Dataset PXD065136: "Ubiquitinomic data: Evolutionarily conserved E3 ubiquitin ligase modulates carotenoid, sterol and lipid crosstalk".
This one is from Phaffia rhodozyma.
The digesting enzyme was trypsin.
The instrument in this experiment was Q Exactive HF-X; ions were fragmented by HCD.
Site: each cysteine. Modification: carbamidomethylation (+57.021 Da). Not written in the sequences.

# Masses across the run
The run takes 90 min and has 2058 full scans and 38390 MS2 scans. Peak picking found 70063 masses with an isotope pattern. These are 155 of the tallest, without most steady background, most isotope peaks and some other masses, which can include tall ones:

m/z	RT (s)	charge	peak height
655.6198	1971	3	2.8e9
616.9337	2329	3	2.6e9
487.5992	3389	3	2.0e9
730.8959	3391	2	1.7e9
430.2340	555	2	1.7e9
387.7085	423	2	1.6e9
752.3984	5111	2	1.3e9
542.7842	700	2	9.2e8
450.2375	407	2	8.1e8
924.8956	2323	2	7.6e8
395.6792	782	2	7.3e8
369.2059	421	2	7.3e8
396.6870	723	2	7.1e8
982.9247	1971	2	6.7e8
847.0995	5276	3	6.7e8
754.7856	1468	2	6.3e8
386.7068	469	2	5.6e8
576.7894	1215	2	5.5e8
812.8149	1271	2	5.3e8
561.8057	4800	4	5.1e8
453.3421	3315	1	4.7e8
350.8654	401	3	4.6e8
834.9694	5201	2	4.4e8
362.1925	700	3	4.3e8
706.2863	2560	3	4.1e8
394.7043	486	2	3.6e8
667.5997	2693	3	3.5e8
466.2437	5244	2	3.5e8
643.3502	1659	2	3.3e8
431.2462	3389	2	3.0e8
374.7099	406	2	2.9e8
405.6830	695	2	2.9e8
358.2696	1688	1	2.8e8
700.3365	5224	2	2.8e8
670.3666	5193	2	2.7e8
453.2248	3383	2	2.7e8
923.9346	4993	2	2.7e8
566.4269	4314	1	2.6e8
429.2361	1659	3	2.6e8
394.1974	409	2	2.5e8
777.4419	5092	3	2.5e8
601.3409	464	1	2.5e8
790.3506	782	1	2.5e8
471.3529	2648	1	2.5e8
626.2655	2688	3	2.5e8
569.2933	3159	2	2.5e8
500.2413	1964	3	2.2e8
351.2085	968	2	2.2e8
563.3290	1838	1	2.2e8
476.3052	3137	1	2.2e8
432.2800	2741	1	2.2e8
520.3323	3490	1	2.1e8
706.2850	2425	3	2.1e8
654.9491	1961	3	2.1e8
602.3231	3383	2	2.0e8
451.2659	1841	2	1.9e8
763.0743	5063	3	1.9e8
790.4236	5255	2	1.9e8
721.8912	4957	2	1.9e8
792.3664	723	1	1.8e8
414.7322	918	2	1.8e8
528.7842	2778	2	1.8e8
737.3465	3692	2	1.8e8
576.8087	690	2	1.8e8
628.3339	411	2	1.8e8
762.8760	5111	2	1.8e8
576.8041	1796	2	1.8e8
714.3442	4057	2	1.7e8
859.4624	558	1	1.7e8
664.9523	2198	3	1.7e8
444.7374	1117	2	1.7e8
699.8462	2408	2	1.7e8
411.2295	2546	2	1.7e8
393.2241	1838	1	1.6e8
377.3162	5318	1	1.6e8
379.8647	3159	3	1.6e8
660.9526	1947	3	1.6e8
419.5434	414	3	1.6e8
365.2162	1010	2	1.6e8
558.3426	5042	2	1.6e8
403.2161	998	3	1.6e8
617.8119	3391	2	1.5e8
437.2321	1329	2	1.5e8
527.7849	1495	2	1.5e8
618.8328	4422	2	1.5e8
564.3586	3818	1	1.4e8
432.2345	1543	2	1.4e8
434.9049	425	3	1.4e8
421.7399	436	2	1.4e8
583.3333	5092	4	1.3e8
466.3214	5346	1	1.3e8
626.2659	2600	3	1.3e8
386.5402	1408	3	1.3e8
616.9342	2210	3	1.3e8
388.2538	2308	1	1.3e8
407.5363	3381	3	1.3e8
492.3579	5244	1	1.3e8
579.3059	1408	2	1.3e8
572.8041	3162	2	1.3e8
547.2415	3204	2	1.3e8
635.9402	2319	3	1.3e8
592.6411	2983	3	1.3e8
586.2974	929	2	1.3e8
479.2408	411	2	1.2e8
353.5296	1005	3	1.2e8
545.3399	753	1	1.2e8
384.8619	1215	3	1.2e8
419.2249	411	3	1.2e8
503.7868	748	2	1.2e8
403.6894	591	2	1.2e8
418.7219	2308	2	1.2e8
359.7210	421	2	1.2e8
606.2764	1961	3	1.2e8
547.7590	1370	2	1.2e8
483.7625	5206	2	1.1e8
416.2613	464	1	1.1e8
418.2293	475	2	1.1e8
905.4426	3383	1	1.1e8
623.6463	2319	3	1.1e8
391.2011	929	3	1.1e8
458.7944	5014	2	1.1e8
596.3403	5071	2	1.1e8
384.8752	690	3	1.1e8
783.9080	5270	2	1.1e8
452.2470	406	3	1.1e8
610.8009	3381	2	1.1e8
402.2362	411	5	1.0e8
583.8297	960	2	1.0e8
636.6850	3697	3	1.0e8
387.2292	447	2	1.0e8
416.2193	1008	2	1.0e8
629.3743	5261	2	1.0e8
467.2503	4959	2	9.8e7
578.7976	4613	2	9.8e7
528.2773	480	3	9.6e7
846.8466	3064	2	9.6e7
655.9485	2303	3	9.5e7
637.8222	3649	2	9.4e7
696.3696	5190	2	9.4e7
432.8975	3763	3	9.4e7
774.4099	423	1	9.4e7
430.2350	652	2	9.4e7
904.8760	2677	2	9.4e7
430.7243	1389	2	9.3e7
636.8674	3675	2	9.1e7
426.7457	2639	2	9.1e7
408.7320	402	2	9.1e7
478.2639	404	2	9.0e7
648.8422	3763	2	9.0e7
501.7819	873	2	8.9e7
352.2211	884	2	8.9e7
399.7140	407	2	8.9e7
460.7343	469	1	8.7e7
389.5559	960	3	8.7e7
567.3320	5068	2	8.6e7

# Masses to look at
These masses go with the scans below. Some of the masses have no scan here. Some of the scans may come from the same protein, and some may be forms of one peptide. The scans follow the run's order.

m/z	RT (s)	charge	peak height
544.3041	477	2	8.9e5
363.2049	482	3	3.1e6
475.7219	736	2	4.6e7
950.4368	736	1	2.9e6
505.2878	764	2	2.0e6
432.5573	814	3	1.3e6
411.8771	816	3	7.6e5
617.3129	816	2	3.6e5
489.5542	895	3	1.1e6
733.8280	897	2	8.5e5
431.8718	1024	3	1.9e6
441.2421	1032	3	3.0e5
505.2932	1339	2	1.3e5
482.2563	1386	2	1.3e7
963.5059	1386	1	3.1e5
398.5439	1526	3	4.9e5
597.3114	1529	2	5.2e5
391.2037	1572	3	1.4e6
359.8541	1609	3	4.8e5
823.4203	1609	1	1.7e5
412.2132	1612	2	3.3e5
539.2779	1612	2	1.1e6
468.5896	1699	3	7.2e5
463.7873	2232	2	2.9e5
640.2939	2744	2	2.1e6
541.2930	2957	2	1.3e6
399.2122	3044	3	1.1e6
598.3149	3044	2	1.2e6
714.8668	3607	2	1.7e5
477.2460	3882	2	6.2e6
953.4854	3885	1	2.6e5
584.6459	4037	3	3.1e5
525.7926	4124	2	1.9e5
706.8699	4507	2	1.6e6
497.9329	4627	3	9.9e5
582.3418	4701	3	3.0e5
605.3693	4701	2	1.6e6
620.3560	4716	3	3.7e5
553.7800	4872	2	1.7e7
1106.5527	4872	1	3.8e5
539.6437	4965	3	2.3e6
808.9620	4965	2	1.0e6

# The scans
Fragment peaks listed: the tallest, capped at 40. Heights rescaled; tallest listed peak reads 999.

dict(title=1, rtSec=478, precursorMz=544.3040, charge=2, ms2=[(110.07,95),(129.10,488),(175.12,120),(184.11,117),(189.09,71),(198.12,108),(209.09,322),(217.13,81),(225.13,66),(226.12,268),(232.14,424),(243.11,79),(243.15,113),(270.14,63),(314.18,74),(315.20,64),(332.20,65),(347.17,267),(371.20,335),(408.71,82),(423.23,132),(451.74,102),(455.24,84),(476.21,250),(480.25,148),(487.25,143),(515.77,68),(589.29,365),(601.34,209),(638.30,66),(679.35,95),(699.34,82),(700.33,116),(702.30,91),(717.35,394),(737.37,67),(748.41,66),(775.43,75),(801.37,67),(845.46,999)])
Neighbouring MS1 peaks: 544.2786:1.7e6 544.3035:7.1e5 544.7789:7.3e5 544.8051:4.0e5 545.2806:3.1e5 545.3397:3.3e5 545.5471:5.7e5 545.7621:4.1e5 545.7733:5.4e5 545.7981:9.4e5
Peaks accounted for: {"175.12": "y1 +R", "601.34": "y4 +PK[+114.0429]S", "748.41": "y5 +F", "845.46": "y6 +P", "423.23": "y6++", "243.15": "b2 +NK", "225.13": "b2-H2O", "226.12": "b2-NH3"}
Candidate: NKPFPK[+114.0429]SR, 95%

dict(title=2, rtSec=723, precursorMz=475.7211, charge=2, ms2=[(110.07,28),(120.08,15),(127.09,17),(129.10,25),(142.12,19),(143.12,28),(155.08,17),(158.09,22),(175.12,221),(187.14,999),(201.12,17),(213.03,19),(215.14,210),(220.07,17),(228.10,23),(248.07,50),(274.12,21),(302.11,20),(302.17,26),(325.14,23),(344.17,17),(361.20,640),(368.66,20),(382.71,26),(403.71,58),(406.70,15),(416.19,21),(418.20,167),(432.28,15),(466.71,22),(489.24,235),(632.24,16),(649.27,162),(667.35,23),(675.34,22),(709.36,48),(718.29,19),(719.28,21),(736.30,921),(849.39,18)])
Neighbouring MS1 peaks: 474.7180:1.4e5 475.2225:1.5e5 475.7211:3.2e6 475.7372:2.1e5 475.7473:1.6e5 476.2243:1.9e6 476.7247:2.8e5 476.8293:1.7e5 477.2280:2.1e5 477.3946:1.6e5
Peaks accounted for: {"175.12": "y1 +R", "418.20": "y4 +GAD", "489.24": "y5 +A", "649.27": "y6 +C", "325.14": "y6++", "736.30": "y7 +S", "368.66": "y7++", "849.39": "y8 +L", "215.14": "b2 +TL", "302.17": "b3 +S", "158.09": "y1-NH3", "632.24": "y6-NH3", "718.29": "y7-H2O", "719.28": "y7-NH3", "416.19": "y8-H2O++", "187.14": "a2", "466.71": "p-H2O++", "201.12": "int LS", "220.07": "int SC-CO", "248.07": "int SC"}
Candidate: TLSCAGADR, 99%

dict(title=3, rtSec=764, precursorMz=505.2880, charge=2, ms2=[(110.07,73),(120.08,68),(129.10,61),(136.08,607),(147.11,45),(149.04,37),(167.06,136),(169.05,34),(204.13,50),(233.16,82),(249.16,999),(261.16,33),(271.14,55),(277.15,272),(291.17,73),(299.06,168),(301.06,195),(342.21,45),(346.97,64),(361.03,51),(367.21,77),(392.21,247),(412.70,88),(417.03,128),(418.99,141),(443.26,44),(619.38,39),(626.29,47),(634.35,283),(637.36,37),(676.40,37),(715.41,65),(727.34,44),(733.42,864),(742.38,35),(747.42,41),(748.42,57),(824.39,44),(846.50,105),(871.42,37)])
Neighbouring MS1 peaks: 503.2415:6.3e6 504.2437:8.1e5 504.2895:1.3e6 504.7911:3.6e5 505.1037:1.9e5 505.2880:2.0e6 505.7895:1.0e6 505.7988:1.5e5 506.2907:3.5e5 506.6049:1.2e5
Peaks accounted for: {"147.11": "y1 +K", "204.13": "y2 +G", "291.17": "y3 +S", "392.21": "y4 +T", "634.35": "y5 +K[+114.0429]", "733.42": "y6 +V", "367.21": "y6++", "846.50": "y7 +I", "277.15": "b2 +YI", "129.10": "y1-H2O", "715.41": "y6-H2O", "249.16": "a2", "342.21": "int VK[+114.0429]", "443.26": "int VK[+114.0429]T", "136.08": "imm(Y)"}
Candidate: YIVK[+114.0429]TSGK, 99%

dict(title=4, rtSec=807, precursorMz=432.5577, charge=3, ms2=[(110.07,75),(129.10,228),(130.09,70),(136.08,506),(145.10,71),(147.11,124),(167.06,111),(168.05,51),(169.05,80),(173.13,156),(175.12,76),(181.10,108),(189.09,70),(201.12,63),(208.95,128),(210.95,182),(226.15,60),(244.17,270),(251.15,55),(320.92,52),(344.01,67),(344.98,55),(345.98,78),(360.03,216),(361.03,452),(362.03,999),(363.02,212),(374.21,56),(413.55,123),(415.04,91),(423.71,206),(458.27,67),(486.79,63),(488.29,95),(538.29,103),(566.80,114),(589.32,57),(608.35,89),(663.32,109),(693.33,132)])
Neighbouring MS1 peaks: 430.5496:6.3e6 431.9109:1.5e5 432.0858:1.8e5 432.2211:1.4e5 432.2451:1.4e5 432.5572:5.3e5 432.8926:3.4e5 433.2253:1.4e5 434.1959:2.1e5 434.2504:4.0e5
Peaks accounted for: {"147.11": "y1 +K", "244.17": "y2 +P", "488.29": "y4 +PF", "486.79": "y7++ +KNK[+114.0429]", "566.80": "y8++ +C", "129.10": "y1-H2O", "130.09": "y1-NH3", "226.15": "y2-H2O", "136.08": "imm(Y)"}
Candidate: YCKNK[+114.0429]PFPK, 65%; or YCK[+114.0429]NKPFPK, 35%

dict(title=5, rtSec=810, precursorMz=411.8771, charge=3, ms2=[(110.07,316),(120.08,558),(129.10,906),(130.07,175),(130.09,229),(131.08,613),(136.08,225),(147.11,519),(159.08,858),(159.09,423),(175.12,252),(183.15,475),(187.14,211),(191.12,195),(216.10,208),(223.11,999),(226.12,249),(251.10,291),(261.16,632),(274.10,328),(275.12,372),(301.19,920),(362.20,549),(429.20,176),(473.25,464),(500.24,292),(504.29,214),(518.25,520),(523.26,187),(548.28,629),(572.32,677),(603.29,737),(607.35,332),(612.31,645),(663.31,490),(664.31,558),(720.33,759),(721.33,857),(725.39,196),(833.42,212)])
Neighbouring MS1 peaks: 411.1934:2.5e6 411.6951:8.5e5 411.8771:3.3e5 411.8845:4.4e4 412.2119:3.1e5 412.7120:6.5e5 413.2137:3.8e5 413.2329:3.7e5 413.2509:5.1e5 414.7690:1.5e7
Peaks accounted for: {"147.11": "y1 +K", "301.19": "y3 +PG", "603.29": "y6 +GMN", "275.12": "b2 +HH", "518.25": "b5 +ATA", "129.10": "y1-H2O", "130.09": "y1-NH3", "429.20": "b4-H2O", "500.24": "b5-H2O", "110.07": "imm(H)"}
Candidate: HHATALGMNPGK, 90%
Likely co-fragmented peptide: TGDWTNK/2 at m/z 411.19, with b2 159.08, y2 261.16, b3 274.10, y3 362.20, y4 548.28, y5 663.31, y6 720.33

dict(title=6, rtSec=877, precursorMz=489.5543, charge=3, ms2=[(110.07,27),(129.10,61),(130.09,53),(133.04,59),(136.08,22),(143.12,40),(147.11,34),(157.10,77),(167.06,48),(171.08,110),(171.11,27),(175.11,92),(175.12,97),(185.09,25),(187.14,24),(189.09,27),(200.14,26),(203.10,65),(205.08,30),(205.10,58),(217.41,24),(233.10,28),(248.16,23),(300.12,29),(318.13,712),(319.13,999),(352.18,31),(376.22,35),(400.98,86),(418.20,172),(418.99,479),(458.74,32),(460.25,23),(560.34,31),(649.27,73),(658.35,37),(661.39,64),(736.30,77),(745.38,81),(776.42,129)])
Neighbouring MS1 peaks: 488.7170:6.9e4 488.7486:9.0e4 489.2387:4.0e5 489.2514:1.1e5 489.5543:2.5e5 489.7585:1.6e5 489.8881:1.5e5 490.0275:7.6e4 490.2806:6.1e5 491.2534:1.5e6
Compared with scan 2, this peptide measures about 516.21 Da heavier. Recurring here: scan 2's y1, y4, y6 and y7.
Peaks accounted for: {"175.12": "y1 +R", "418.20": "y4 +GAD", "649.27": "y6 +CA", "736.30": "y7 +S", "133.04": "a1"}
Candidate: CNK[+114.0429]TLSCAGADR, 90%

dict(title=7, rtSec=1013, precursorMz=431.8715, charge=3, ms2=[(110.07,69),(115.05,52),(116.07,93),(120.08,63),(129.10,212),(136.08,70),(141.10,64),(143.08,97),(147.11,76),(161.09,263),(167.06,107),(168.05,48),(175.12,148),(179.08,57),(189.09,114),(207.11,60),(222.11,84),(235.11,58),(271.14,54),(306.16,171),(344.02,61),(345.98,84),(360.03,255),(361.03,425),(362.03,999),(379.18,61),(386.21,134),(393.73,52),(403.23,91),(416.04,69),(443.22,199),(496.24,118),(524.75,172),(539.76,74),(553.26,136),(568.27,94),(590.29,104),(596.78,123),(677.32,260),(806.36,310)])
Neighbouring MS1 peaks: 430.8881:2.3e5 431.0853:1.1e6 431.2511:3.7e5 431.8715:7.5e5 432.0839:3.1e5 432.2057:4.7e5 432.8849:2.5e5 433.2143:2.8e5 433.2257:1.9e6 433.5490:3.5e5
Peaks accounted for: {"175.12": "y1 +R", "306.16": "y2 +M", "443.22": "y3 +H", "222.11": "y3++", "590.29": "y4 +F", "677.32": "y5 +S", "806.36": "y6 +E", "524.75": "y7++ +K[+114.0429]", "553.26": "y8++ +G", "596.78": "y9++ +S", "189.09": "b2 +TS", "161.09": "a2", "110.07": "imm(H)", "120.08": "imm(F)"}
Candidate: TSGK[+114.0429]ESFHMR, 99%

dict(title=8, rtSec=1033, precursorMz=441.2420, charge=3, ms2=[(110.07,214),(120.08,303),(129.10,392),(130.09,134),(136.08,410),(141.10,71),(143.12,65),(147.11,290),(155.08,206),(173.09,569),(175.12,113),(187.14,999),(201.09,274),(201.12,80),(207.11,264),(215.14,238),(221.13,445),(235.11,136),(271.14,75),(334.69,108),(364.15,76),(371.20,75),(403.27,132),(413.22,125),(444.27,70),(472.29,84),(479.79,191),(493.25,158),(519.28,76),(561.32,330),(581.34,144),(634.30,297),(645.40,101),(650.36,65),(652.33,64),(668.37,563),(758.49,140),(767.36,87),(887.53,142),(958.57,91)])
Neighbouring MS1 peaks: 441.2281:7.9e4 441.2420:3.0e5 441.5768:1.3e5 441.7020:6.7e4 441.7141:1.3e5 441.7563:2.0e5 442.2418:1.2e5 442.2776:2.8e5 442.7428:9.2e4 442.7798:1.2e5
Peaks accounted for: {"147.11": "y1 +K", "403.27": "y4 +AGK", "645.40": "y5 +K[+114.0429]", "758.49": "y6 +L", "887.53": "y7 +E", "444.27": "y7++", "958.57": "y8 +A", "479.79": "y8++", "561.32": "y9++ +Y", "201.09": "b2 +AE", "364.15": "b3 +Y", "129.10": "y1-H2O", "130.09": "y1-NH3", "173.09": "a2", "371.20": "int K[+114.0429]AG", "136.08": "imm(Y)"}
Candidate: AEYAELK[+114.0429]AGKK, 95%

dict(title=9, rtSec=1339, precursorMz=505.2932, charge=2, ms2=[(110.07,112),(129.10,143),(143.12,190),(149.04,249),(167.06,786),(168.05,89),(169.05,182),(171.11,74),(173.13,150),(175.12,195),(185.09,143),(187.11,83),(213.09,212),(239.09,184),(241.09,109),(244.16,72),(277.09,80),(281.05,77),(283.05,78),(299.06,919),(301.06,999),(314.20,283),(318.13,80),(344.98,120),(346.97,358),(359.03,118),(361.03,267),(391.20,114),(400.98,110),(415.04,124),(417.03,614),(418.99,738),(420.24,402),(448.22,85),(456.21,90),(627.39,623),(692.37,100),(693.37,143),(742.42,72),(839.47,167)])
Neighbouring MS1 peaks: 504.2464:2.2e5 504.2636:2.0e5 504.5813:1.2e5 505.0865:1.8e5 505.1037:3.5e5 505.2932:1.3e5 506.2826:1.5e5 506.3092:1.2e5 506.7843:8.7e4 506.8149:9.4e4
Peaks accounted for: {"175.12": "y1 +R", "627.39": "y4 +PK[+114.0429]I", "314.20": "y4++", "742.42": "y5 +D", "839.47": "y6 +P", "420.24": "y6++", "171.11": "b2 +AV", "143.12": "a2"}
Candidate: AVPDPK[+114.0429]IR, 80%

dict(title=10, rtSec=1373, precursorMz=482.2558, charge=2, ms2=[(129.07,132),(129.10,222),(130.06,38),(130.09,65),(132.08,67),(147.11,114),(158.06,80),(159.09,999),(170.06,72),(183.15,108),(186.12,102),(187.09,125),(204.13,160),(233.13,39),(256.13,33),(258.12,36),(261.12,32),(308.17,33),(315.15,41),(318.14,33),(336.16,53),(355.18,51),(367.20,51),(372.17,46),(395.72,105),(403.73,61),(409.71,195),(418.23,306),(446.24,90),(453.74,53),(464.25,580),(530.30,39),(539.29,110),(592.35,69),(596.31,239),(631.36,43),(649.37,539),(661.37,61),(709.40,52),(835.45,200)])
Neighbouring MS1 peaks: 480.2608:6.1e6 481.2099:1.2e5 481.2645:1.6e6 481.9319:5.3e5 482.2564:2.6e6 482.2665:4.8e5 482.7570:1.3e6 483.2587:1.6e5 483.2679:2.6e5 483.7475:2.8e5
Peaks accounted for: {"147.11": "y1 +K", "204.13": "y2 +G", "367.20": "y3 +Y", "464.25": "y4 +P", "592.35": "y5 +K", "649.37": "y6 +G", "835.45": "y7 +W", "418.23": "y7++", "453.74": "y8++ +A", "129.07": "b2 +GA", "315.15": "b3 +W", "372.17": "b4 +G", "129.10": "y1-H2O", "130.09": "y1-NH3", "186.12": "y2-H2O", "446.24": "y4-H2O", "409.71": "y7-NH3++", "233.13": "int PY-CO", "258.12": "int AW", "261.12": "int PY", "318.14": "int PYG", "159.09": "imm(W)"}
Candidate: GAWGKPYGK, 99%

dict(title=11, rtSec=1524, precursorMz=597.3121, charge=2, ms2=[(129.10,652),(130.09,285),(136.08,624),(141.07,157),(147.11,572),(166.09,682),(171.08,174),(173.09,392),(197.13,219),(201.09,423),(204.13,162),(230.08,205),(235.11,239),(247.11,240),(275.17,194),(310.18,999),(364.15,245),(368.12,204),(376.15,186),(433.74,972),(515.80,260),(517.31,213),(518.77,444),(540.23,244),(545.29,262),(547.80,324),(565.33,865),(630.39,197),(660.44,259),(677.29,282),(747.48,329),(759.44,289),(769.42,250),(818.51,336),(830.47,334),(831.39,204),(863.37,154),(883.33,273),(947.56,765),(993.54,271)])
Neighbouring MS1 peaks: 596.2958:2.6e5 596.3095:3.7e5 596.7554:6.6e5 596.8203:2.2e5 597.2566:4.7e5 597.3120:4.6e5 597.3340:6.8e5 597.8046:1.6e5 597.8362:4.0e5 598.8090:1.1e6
Relative to scan 8, the neutral mass is about 128.09 Da lighter. Shared peaks include that scan's b2, b3 and y1. Moved by the same mass: that scan's y4 to 275.17 (y3 here), y5 to 517.31 (y4 here), y6 to 630.39 (y5 here), y7 to 759.44 (y6 here), y8 to 830.47 (y7 here).
Peaks accounted for: {"147.11": "y1 +K", "204.13": "y2 +G", "275.17": "y3 +A", "517.31": "y4 +K[+114.0429]", "630.39": "y5 +L", "759.44": "y6 +E", "830.47": "y7 +A", "993.54": "y8 +Y", "201.09": "b2 +AE", "364.15": "b3 +Y", "129.10": "y1-H2O", "130.09": "y1-NH3", "173.09": "a2", "136.08": "imm(Y)"}
Candidate: AEYAELK[+114.0429]AGK, 99%
Likely co-fragmented peptide: GGAGSWHDDYK/2 at m/z 596.76, with y2 310.18, y4 540.23, y5 677.29, y6 863.37, b9 883.33

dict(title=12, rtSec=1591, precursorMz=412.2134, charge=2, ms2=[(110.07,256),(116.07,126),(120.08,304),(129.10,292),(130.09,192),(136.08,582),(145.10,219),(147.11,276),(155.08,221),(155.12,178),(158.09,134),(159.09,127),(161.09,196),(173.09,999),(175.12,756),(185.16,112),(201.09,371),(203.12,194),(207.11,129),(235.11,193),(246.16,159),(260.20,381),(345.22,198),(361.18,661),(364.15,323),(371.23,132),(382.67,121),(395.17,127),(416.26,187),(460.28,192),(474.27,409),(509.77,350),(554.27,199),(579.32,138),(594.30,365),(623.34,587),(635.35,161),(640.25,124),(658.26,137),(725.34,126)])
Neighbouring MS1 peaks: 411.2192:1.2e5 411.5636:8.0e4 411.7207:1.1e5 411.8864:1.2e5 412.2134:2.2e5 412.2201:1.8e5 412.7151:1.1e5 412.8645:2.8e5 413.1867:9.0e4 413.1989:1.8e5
Compared with scan 11, the neutral mass is about 370.20 Da lighter. The peaks in common include scan 11's b2, b3 and y1. Shifted by that mass: that scan's y5 to 260.20 (y2 here), y7 to 460.28 (y4 here), y8 to 623.34 (y5 here).
Peaks accounted for: {"147.11": "y1 +K", "260.20": "y2 +L", "460.28": "y4 +AE", "623.34": "y5 +Y", "201.09": "b2 +AE", "364.15": "b3 +Y", "129.10": "y1-H2O", "130.09": "y1-NH3", "371.23": "y3-H2O", "173.09": "a2", "136.08": "imm(Y)"}
Candidate: AEYAELK, 95%

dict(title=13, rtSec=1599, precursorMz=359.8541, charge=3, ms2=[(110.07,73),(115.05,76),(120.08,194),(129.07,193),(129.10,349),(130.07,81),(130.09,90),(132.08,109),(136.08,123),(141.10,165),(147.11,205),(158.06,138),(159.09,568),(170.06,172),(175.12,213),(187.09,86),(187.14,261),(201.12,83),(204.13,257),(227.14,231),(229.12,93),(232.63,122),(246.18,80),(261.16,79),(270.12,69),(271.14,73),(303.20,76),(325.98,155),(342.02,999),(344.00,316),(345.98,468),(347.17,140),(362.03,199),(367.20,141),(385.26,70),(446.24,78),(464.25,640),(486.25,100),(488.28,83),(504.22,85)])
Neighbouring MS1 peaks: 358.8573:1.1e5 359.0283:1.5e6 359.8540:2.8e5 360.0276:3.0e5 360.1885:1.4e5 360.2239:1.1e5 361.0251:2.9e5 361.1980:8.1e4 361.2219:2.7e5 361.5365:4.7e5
Compared with scan 10, this peptide measures about 114.04 Da heavier. Shared peaks include scan 10's b2, y1, y2, y3 and y4.
Peaks accounted for: {"147.11": "y1 +K", "204.13": "y2 +G", "367.20": "y3 +Y", "464.25": "y4 +P", "232.63": "y4++", "129.07": "b2 +GA", "129.10": "y1-H2O", "130.09": "y1-NH3", "446.24": "y4-H2O", "486.25": "int WGK[+114.0429]", "136.08": "imm(Y)", "159.09": "imm(W)"}
Candidate: GAWGK[+114.0429]PYGK, 99%

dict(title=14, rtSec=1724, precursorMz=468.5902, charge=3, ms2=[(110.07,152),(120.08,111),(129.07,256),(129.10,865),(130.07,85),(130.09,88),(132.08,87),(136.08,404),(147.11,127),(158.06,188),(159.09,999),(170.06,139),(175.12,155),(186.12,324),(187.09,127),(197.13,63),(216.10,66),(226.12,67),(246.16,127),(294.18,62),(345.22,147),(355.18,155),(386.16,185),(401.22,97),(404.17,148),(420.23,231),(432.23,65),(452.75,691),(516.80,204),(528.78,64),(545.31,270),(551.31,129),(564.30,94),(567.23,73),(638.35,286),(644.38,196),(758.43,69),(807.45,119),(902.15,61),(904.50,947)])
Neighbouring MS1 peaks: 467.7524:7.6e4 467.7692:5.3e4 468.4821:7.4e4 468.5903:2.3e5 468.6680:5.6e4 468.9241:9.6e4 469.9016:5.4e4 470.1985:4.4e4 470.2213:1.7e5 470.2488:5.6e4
Against scan 10, this peptide measures about 440.25 Da heavier. Shared peaks include that scan's b2. Shifted by that mass, divided by the ion's charge: that scan's y2 to 644.38 (y5 here), y3 to 807.45 (y6 here), y4 to 904.50 (y7 here), y7++ to 638.35 (y10++ here).
Peaks accounted for: {"175.12": "y1 +R", "246.16": "y2 +A", "345.22": "y3 +V", "294.18": "y4++ +K[+114.0429]", "644.38": "y5 +G", "807.45": "y6 +Y", "904.50": "y7 +P", "452.75": "y7++", "516.80": "y8++ +K", "545.31": "y9++ +G", "638.35": "y10++ +W", "129.07": "b2 +GA", "186.12": "int GK", "136.08": "imm(Y)", "159.09": "imm(W)"}
Candidate: GAWGKPYGK[+114.0429]VAR, 99%
Likely co-fragmented peptide: HEHYLASQM[+15.9949]GLRPGMK/4 at m/z 468.48, with y1 147.11, b3 404.17, y4 432.23, b4 567.23, y7 758.43

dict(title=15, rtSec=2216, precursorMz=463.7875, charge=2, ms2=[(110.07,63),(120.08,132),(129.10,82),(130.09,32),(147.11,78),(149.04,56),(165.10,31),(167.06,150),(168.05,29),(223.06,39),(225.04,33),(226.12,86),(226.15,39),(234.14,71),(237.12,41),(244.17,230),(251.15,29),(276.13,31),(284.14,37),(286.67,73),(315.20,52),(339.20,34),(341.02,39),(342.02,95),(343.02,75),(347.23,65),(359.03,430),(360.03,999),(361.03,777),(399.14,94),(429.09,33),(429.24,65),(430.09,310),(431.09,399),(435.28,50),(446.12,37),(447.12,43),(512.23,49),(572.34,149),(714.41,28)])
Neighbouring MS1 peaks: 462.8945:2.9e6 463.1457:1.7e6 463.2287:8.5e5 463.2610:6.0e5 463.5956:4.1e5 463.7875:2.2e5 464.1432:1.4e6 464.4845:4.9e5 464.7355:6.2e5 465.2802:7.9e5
Peaks accounted for: {"147.11": "y1 +K", "234.14": "y2 +S", "347.23": "y3 +I", "129.10": "y1-H2O", "130.09": "y1-NH3"}
Candidate: [-17.0265]-QK[+114.0429]IIISK, 90%
Likely co-fragmented peptide: TCHLMSNINAPK/3 at m/z 462.56, with y2 244.17, y3 315.20, b3 399.14, y4 429.24, b4 512.23

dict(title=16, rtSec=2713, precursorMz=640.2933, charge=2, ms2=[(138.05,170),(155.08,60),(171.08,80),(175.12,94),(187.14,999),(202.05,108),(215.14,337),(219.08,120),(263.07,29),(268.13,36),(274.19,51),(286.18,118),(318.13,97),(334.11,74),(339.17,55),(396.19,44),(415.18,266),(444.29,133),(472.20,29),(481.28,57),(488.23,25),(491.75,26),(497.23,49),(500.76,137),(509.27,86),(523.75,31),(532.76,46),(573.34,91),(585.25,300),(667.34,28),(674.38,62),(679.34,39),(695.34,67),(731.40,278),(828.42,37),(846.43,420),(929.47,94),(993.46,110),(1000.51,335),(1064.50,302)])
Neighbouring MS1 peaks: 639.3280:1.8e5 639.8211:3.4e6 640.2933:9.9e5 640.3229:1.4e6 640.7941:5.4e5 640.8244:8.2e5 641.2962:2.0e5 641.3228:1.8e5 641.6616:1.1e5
Peaks accounted for: {"175.12": "y1 +R", "415.18": "b4", "472.20": "b5 +G", "396.19": "y7-NH3++"}
Candidate: EGDLGMVAMNSR, 90%

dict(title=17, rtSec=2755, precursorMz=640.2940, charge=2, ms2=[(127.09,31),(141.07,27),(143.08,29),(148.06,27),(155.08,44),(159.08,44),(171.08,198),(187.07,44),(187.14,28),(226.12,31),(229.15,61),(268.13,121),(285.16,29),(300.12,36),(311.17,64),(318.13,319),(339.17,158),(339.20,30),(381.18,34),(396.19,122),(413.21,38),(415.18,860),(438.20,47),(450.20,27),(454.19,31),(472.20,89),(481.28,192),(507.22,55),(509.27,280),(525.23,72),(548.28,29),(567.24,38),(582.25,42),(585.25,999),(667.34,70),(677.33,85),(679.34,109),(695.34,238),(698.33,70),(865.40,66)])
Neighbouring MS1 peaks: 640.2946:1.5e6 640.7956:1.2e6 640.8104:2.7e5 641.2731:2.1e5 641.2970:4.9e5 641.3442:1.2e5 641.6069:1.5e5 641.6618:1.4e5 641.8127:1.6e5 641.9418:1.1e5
Peaks accounted for: {"865.40": "y8", "187.07": "b2 +EG", "415.18": "b4 +DL", "472.20": "b5 +G", "396.19": "y7-NH3++", "454.19": "b5-H2O", "159.08": "a2"}
Candidate: EGDLGMVAMNSR, 80%

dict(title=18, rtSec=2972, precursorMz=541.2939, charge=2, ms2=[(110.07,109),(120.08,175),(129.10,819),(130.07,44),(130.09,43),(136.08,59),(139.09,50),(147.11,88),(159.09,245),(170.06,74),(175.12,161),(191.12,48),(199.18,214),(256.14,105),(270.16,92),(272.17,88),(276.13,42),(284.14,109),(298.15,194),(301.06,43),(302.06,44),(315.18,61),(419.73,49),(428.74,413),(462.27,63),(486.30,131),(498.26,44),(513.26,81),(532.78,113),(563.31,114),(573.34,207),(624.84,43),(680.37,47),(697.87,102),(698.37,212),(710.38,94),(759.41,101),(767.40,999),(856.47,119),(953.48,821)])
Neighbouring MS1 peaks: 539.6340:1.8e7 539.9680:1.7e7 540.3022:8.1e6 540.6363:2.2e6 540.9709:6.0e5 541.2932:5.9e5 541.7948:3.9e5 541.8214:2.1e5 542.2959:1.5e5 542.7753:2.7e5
Peaks accounted for: {"175.12": "y1 +R", "462.27": "y4 +SVT", "563.31": "y5 +T", "710.38": "y6 +F", "767.40": "y7 +G", "953.48": "y8 +W", "315.18": "b2 +KW", "298.15": "b2-NH3", "532.78": "p-NH3++", "120.08": "imm(F)", "159.09": "imm(W)"}
Candidate: KWGFTSVTR, 99%

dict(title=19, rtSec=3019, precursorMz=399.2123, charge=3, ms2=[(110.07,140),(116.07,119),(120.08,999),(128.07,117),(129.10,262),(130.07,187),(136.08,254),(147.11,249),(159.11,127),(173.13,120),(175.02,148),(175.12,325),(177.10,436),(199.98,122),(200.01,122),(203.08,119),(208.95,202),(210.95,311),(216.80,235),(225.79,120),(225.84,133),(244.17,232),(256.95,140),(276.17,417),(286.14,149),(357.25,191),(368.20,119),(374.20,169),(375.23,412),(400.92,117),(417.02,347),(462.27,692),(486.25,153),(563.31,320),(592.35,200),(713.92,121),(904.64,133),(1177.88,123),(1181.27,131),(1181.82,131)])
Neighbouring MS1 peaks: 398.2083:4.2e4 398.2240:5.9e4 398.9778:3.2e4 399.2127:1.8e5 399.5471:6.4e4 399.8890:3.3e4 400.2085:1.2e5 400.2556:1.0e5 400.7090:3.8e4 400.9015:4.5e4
Compared with scan 18, this peptide measures about 114.04 Da heavier. Shared peaks include scan 18's y1, y4 and y5.
Peaks accounted for: {"175.12": "y1 +R", "276.17": "y2 +T", "375.23": "y3 +V", "462.27": "y4 +S", "563.31": "y5 +T", "486.25": "b3 +K[+114.0429]WG", "120.08": "imm(F)"}
Candidate: K[+114.0429]WGFTSVTR, 99%

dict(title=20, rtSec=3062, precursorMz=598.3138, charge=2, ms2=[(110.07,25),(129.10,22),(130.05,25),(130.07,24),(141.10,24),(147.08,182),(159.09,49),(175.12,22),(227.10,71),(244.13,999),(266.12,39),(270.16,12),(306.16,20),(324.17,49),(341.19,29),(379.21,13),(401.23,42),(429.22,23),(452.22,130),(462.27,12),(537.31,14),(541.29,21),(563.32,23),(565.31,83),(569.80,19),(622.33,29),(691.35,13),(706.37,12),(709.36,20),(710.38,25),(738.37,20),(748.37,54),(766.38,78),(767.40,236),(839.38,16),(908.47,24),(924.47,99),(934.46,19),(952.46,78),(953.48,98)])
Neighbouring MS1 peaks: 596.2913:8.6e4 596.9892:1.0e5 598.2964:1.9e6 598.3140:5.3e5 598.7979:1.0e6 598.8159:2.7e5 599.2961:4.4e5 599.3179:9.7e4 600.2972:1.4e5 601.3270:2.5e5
The same neutral mass as scan 19, at another charge. The peaks in common include that scan's y1, y4 and y5.
Peaks accounted for: {"175.12": "y1 +R", "462.27": "y4 +SVT", "563.32": "y5 +T", "710.38": "y6 +F", "767.40": "y7 +G", "953.48": "y8 +W", "429.22": "b2 +K[+114.0429]W", "452.22": "b7-NH3++", "401.23": "a2", "159.09": "imm(W)"}
Candidate: K[+114.0429]WGFTSVTR, 99%

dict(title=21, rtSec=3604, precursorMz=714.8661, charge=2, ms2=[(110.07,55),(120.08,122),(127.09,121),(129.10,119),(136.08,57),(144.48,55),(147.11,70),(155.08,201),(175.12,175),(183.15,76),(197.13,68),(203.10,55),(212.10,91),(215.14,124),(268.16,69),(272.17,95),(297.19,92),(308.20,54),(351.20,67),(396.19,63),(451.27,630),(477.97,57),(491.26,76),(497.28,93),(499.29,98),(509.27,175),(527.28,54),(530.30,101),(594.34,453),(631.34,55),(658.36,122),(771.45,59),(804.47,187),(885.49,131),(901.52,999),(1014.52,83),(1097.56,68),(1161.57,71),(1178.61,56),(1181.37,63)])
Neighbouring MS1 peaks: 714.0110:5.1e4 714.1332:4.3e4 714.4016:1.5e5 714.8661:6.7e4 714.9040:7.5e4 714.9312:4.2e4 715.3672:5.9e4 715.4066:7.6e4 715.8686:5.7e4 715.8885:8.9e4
Peaks accounted for: {"175.12": "y1 +R", "530.30": "y4 +NQL", "658.36": "y5 +Q", "771.45": "y6 +L", "885.49": "y7 +N", "1014.52": "y8 +E", "1161.57": "y9 +M[+15.9949]", "155.08": "b2 +GP", "268.16": "b3 +L", "1097.56": "y9-CH4SO", "351.20": "b4-CH4SO", "127.09": "a2"}
Candidate: GPLM[+15.9949]ENLQNQLR, 99%
Likely co-fragmented peptide: TTGGPLPPLPPPQR/2 at m/z 714.41, with b2 203.10, y4 497.28, b6 527.28, y5 594.34, y7 804.47, y8 901.52

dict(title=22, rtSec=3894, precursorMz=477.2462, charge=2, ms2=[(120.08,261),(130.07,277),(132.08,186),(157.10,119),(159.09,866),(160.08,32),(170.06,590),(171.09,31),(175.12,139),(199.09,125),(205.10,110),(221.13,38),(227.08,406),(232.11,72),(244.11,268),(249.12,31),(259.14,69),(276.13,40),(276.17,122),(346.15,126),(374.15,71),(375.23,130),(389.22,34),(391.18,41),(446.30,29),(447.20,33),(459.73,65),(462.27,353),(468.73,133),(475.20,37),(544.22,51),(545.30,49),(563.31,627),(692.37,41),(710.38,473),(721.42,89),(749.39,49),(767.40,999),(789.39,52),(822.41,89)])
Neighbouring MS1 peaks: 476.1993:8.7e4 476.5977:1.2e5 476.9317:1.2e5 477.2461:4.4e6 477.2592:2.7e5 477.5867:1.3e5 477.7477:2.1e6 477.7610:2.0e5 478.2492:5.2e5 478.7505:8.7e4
Against scan 18, the neutral mass is about 128.10 Da lighter. Recurring here: scan 18's y1, y4, y5, y6 and y7.
Peaks accounted for: {"175.12": "y1 +R", "276.17": "y2 +T", "375.23": "y3 +V", "462.27": "y4 +S", "563.31": "y5 +T", "710.38": "y6 +F", "767.40": "y7 +G", "244.11": "b2 +WG", "391.18": "b3 +F", "259.14": "y2-NH3", "545.30": "y5-H2O", "692.37": "y6-H2O", "749.39": "y7-H2O", "468.73": "p-NH3++", "221.13": "int FT-CO", "249.12": "int FT", "120.08": "imm(F)", "159.09": "imm(W)"}
Candidate: WGFTSVTR, 99%

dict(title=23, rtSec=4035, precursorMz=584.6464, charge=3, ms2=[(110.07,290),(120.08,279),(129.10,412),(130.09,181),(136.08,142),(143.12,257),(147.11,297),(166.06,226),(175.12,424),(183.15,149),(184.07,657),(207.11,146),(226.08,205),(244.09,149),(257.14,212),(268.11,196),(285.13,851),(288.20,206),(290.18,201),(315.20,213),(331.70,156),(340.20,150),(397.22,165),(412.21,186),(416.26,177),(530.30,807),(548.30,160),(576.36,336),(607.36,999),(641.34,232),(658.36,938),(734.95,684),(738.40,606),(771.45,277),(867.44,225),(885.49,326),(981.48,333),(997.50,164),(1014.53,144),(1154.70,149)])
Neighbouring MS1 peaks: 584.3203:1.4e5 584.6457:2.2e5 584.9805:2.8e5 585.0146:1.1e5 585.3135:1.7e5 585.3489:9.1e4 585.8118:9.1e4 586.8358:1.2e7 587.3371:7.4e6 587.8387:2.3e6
Relative to scan 21, the neutral mass is about 323.20 Da heavier. Shared peaks include that scan's y1, y4, y5, y6, y7 and y8.
Peaks accounted for: {"175.12": "y1 +R", "288.20": "y2 +L", "416.26": "y3 +Q", "530.30": "y4 +N", "658.36": "y5 +Q", "771.45": "y6 +L", "885.49": "y7 +N", "1014.53": "y8 +E", "340.20": "b2 +PK[+114.0429]", "397.22": "b3 +G", "607.36": "b5 +PL", "738.40": "b6 +M", "867.44": "b7 +E", "981.48": "b8 +N", "257.14": "y4-NH3++", "641.34": "y5-NH3", "997.50": "y8-NH3", "226.08": "int EN-H2O", "244.09": "int EN"}
Candidate: PK[+114.0429]GPLMENLQNQLR, 99%

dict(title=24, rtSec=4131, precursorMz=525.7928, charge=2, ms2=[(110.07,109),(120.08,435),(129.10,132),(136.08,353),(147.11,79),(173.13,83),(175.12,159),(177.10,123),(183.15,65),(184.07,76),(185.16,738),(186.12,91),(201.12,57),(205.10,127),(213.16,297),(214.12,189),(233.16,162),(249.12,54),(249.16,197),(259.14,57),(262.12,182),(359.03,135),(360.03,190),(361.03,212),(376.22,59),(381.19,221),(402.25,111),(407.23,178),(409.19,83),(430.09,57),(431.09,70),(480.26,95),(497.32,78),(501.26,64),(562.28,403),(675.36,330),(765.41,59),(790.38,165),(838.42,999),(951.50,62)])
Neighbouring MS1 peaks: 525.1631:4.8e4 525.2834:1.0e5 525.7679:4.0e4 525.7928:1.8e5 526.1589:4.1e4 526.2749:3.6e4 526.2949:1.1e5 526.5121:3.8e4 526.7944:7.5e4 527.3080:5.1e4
Peaks accounted for: {"175.12": "y1 +R", "402.25": "y3 +LN", "562.28": "y4 +C", "675.36": "y5 +L", "838.42": "y6 +Y", "951.50": "y7 +I", "213.16": "b2 +VI", "376.22": "b3 +Y", "185.16": "a2", "136.08": "imm(Y)"}
Candidate: VIYLCLNR, 99%

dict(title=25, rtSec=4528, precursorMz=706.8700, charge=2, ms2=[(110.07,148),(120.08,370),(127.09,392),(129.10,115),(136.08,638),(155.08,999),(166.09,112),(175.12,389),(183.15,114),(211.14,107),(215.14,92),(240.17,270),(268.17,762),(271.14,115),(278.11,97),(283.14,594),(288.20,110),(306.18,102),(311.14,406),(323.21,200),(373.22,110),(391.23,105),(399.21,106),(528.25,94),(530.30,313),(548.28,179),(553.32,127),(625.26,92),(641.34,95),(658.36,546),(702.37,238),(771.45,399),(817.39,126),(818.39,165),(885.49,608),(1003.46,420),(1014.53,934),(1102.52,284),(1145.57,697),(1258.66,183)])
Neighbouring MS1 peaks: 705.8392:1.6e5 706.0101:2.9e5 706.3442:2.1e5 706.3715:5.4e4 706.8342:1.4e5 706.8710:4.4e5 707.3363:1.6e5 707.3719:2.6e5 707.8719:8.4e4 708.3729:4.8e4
Compared with scan 21, this peptide measures about 15.99 Da lighter. Shared peaks include scan 21's b2, b3, y1, y4, y5, y6, y7 and y8. Moved by the same mass: scan 21's y9 to 1145.57.
Peaks accounted for: {"175.12": "y1 +R", "288.20": "y2 +L", "530.30": "y4 +NQ", "658.36": "y5 +Q", "771.45": "y6 +L", "885.49": "y7 +N", "1014.53": "y8 +E", "1145.57": "y9 +M", "1258.66": "y10 +L", "155.08": "b2 +GP", "268.17": "b3 +L", "399.21": "b4 +M", "528.25": "b5 +E", "641.34": "y5-NH3", "625.26": "b6-NH3", "127.09": "a2", "240.17": "a3", "183.15": "int PL-CO", "211.14": "int PL"}
Candidate: GPLMENLQNQLR, 99%

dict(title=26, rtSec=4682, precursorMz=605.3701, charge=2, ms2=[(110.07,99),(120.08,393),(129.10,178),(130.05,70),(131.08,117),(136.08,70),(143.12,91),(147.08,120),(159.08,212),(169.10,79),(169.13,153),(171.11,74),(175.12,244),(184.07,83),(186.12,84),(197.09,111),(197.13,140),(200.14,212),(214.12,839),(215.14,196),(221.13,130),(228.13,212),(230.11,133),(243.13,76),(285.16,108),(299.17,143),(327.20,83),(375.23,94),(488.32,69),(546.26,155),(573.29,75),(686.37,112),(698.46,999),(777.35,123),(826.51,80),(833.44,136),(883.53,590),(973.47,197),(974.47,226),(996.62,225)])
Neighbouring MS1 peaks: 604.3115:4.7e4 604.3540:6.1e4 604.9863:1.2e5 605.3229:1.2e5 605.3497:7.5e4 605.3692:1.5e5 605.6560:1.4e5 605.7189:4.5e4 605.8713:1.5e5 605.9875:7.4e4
Peaks accounted for: {"175.12": "y1 +R", "375.23": "y3 +SI", "488.32": "y4 +I", "698.46": "y6 +PI", "826.51": "y7 +Q", "883.53": "y8 +G", "996.62": "y9 +I", "214.12": "b2 +VN", "327.20": "b3 +I", "197.09": "b2-NH3", "186.12": "a2", "143.12": "int IG-CO", "171.11": "int IG", "200.14": "int NI-CO", "228.13": "int NI", "285.16": "int NIG", "299.17": "int IGQ"}
Candidate: VNIGQPIISIR, 99%

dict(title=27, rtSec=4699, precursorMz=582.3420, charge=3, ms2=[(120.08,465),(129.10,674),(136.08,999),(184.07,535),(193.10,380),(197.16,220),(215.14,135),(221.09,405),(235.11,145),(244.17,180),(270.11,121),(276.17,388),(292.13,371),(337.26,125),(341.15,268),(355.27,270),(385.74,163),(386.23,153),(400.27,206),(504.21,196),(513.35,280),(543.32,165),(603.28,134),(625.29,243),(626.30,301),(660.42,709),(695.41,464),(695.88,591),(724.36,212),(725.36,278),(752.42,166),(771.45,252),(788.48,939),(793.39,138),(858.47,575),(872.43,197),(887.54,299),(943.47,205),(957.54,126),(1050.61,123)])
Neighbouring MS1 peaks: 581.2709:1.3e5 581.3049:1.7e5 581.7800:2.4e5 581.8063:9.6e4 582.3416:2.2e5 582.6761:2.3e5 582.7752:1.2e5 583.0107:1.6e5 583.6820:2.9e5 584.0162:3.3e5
Peaks accounted for: {"244.17": "y2 +PK", "400.27": "y3 +R", "513.35": "y4 +I", "660.42": "y5 +F", "788.48": "y6 +Q", "887.54": "y7 +V", "1050.61": "y8 +Y", "695.88": "y12++", "752.42": "y13++ +I", "355.27": "b3 +KLI", "695.41": "b7", "858.47": "b8 +Y", "957.54": "b9 +V", "129.10": "y1-H2O", "771.45": "y6-NH3", "386.23": "y6-NH3++", "337.26": "b3-H2O", "235.11": "int AY", "270.11": "int PDG", "292.13": "int GAY", "341.15": "int PDGA", "504.21": "int PDGAY", "603.28": "int PDGAYV", "120.08": "imm(F)", "136.08": "imm(Y)"}
Candidate: KLIPDGAYVQFIRPK, 99%

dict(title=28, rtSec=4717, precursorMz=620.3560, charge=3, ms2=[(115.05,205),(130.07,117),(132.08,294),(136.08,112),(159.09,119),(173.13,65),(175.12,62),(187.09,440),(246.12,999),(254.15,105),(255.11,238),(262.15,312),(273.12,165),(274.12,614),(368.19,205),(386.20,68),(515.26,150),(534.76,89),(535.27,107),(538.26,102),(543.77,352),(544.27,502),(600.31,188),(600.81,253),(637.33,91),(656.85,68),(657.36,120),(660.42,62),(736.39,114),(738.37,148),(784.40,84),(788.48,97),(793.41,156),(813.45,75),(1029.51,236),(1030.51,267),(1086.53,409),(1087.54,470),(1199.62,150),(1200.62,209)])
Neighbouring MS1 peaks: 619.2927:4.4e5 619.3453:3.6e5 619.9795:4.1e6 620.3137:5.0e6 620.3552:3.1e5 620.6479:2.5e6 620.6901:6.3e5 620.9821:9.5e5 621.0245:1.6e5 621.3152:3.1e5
Peaks accounted for: {"660.42": "y5", "788.48": "y6 +Q", "136.08": "imm(Y)"}
Candidate: K[+114.0429]LIPDGAYVQFIRPK, 60%
Likely co-fragmented peptide: SWNGTIIGPGHTVFESR/3 at m/z 619.98, with y1 175.12, y2 262.15, b2 274.12, y4 538.26, y5 637.33, y6 738.37, y9 1029.51, y10 1086.53, y11 1199.62

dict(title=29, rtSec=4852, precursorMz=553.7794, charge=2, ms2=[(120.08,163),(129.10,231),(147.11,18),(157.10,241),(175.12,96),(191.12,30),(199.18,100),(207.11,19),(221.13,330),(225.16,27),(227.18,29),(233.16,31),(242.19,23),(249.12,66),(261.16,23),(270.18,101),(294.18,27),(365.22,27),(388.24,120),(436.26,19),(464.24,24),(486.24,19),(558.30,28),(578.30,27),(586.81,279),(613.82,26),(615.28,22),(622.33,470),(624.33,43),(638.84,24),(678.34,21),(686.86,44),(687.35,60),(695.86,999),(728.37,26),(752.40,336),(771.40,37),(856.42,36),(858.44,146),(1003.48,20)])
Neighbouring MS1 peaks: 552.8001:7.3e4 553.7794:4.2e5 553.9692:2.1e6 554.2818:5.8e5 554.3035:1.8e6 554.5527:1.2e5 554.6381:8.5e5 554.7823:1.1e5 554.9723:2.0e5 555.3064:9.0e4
Peaks accounted for: {"147.11": "y1 +K", "294.18": "y2 +F", "365.22": "y3 +A", "436.26": "y4 +A", "624.33": "y6 +ST", "771.40": "y7 +F", "858.44": "y8 +S", "249.12": "b2 +TF", "129.10": "y1-H2O", "221.13": "a2", "120.08": "imm(F)"}
Candidate: TFSFSTAAFK, 99%

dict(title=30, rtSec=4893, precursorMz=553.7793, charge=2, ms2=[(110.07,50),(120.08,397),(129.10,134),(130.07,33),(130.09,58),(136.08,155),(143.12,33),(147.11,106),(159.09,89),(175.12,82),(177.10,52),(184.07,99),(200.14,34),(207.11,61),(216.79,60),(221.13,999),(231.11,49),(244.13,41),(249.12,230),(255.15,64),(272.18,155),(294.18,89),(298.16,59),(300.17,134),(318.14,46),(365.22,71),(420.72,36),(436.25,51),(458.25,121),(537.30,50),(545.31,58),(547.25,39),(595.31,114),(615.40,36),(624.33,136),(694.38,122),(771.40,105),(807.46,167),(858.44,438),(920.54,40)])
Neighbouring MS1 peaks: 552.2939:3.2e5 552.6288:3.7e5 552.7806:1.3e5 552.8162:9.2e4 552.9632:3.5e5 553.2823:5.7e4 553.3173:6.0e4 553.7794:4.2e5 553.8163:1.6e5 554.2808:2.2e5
Same precursor as scan 29. Recurring here: scan 29's b2, y1, y2, y3, y4, y6, y7 and y8.
Peaks accounted for: {"147.11": "y1 +K", "294.18": "y2 +F", "365.22": "y3 +A", "436.25": "y4 +A", "537.30": "y5 +T", "624.33": "y6 +S", "771.40": "y7 +F", "858.44": "y8 +S", "249.12": "b2 +TF", "129.10": "y1-H2O", "130.09": "y1-NH3", "420.72": "y8-H2O++", "231.11": "b2-H2O", "318.14": "b3-H2O", "221.13": "a2", "244.13": "int TAA", "120.08": "imm(F)"}
Candidate: TFSFSTAAFK, 99%

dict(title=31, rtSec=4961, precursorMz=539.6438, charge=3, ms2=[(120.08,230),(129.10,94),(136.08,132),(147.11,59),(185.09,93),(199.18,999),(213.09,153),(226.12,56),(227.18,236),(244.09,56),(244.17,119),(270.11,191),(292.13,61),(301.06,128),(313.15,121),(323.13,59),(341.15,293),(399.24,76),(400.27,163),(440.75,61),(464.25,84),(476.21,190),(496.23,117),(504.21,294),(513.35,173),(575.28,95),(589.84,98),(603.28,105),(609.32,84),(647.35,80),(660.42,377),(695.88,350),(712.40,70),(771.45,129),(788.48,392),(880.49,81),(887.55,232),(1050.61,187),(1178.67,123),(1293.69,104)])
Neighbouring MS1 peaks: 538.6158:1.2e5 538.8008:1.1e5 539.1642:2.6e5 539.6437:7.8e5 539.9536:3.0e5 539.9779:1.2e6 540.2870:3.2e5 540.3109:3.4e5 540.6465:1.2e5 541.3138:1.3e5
Relative to scan 27, this peptide measures about 128.09 Da lighter. The peaks in common include scan 27's y2, y3, y4, y5, y6, y7, y8 and y12++. Shifted by that mass: scan 27's b3 to 227.18 (b2 here).
Peaks accounted for: {"147.11": "y1 +K", "244.17": "y2 +P", "400.27": "y3 +R", "513.35": "y4 +I", "660.42": "y5 +F", "788.48": "y6 +Q", "887.55": "y7 +V", "1050.61": "y8 +Y", "1178.67": "y10 +GA", "589.84": "y10++", "1293.69": "y11 +D", "647.35": "y11++", "695.88": "y12++ +P", "464.25": "y12+++", "227.18": "b2 +LI", "129.10": "y1-H2O", "771.45": "y6-NH3", "199.18": "a2", "185.09": "int PD-CO", "213.09": "int PD", "244.09": "int DGA", "270.11": "int PDG", "292.13": "int GAY", "341.15": "int PDGA", "504.21": "int PDGAY", "603.28": "int PDGAYV", "120.08": "imm(F)", "136.08": "imm(Y)"}
Candidate: LIPDGAYVQFIRPK, 99%

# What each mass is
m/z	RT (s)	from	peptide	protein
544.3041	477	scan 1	NKPFPK[+114.0429]SR	60s ribosomal protein l10 (A0A0F7SYR7)
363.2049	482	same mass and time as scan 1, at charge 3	NKPFPK[+114.0429]SR	60s ribosomal protein l10 (A0A0F7SYR7)
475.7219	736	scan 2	TLSCAGADR	60s ribosomal protein l10 (A0A0F7SYR7)
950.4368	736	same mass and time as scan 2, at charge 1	TLSCAGADR	60s ribosomal protein l10 (A0A0F7SYR7)
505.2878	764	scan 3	YIVK[+114.0429]TSGK	60s ribosomal protein l10 (A0A0F7SYR7)
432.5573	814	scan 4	YCKNK[+114.0429]PFPK (site uncertain)	60s ribosomal protein l10 (A0A0F7SYR7)
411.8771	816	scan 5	HHATALGMNPGK	Mitochondrial/chloroplast ribosomal protein L22 (A0A0F7SRR0)
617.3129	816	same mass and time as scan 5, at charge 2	HHATALGMNPGK	Mitochondrial/chloroplast ribosomal protein L22 (A0A0F7SRR0)
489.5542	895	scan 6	CNK[+114.0429]TLSCAGADR	60s ribosomal protein l10 (A0A0F7SYR7)
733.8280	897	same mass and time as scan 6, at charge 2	CNK[+114.0429]TLSCAGADR	60s ribosomal protein l10 (A0A0F7SYR7)
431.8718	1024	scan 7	TSGK[+114.0429]ESFHMR	60s ribosomal protein l10 (A0A0F7SYR7)
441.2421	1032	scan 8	AEYAELK[+114.0429]AGKK	60s ribosomal protein l10 (A0A0F7SYR7)
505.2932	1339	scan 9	AVPDPK[+114.0429]IR (uncertain)	60s ribosomal protein l10 (A0A0F7SYR7), if the peptide is right
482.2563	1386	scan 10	GAWGKPYGK	60s ribosomal protein l10 (A0A0F7SYR7)
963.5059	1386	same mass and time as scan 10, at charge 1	GAWGKPYGK	60s ribosomal protein l10 (A0A0F7SYR7)
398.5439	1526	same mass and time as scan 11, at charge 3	AEYAELK[+114.0429]AGK	60s ribosomal protein l10 (A0A0F7SYR7)
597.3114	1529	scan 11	AEYAELK[+114.0429]AGK	60s ribosomal protein l10 (A0A0F7SYR7)
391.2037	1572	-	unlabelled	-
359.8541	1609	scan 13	GAWGK[+114.0429]PYGK	60s ribosomal protein l10 (A0A0F7SYR7)
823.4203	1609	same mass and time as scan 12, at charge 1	AEYAELK	60s ribosomal protein l10 (A0A0F7SYR7)
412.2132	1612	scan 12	AEYAELK	60s ribosomal protein l10 (A0A0F7SYR7)
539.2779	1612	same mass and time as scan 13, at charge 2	GAWGK[+114.0429]PYGK	60s ribosomal protein l10 (A0A0F7SYR7)
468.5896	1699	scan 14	GAWGKPYGK[+114.0429]VAR	60s ribosomal protein l10 (A0A0F7SYR7)
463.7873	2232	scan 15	[-17.0265]-QK[+114.0429]IIISK	60s ribosomal protein l10 (A0A0F7SYR7)
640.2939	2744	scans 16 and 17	EGDLGMVAMNSR	DNA ligase (A0A0F7SFL7)
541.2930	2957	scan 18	KWGFTSVTR	60s ribosomal protein l10 (A0A0F7SYR7)
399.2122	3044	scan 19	K[+114.0429]WGFTSVTR	60s ribosomal protein l10 (A0A0F7SYR7)
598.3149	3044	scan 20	K[+114.0429]WGFTSVTR	60s ribosomal protein l10 (A0A0F7SYR7)
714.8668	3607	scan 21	GPLM[+15.9949]ENLQNQLR	60s ribosomal protein l10 (A0A0F7SYR7)
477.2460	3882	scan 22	WGFTSVTR	60s ribosomal protein l10 (A0A0F7SYR7)
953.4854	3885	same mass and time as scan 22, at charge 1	WGFTSVTR	60s ribosomal protein l10 (A0A0F7SYR7)
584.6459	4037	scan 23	PK[+114.0429]GPLMENLQNQLR	60s ribosomal protein l10 (A0A0F7SYR7)
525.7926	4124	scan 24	VIYLCLNR	DNA ligase (A0A0F7SFL7)
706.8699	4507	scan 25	GPLMENLQNQLR	60s ribosomal protein l10 (A0A0F7SYR7)
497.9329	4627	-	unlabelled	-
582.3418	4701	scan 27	KLIPDGAYVQFIRPK	60s ribosomal protein l10 (A0A0F7SYR7)
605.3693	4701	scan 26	VNIGQPIISIR	60s ribosomal protein l10 (A0A0F7SYR7)
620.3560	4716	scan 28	K[+114.0429]LIPDGAYVQFIRPK (uncertain)	60s ribosomal protein l10 (A0A0F7SYR7), if the peptide is right
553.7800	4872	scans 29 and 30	TFSFSTAAFK	Mitochondrial/chloroplast ribosomal protein L22 (A0A0F7SRR0)
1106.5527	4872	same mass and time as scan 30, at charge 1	TFSFSTAAFK	Mitochondrial/chloroplast ribosomal protein L22 (A0A0F7SRR0)
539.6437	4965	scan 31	LIPDGAYVQFIRPK	60s ribosomal protein l10 (A0A0F7SYR7)
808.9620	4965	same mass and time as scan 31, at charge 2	LIPDGAYVQFIRPK	60s ribosomal protein l10 (A0A0F7SYR7)

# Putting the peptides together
- Scans 1, 2, 3, 4, 6, 7, 8, 10, 11, 12, 13, 14, 15, 18, 19, 20, 21, 22, 23, 25, 26, 27 and 31: 19 peptides of 60s ribosomal protein l10 (A0A0F7SYR7, Phaffia rhodozyma). These scans cover residues 11-21, 75-88, 99-110, 117-139 and 163-215 of its 216 residues. Scans 9 and 28 may belong here too.
- Scans 5, 29 and 30: 2 peptides of Mitochondrial/chloroplast ribosomal protein L22 (A0A0F7SRR0, Phaffia rhodozyma). These scans cover residues 136-145 and 190-201 of its 289 residues.
- Scans 16 and 24: 2 peptides of DNA ligase (A0A0F7SFL7, Phaffia rhodozyma). These scans cover residues 319-326 and 365-376 of its 895 residues. Scan 17 may belong here too.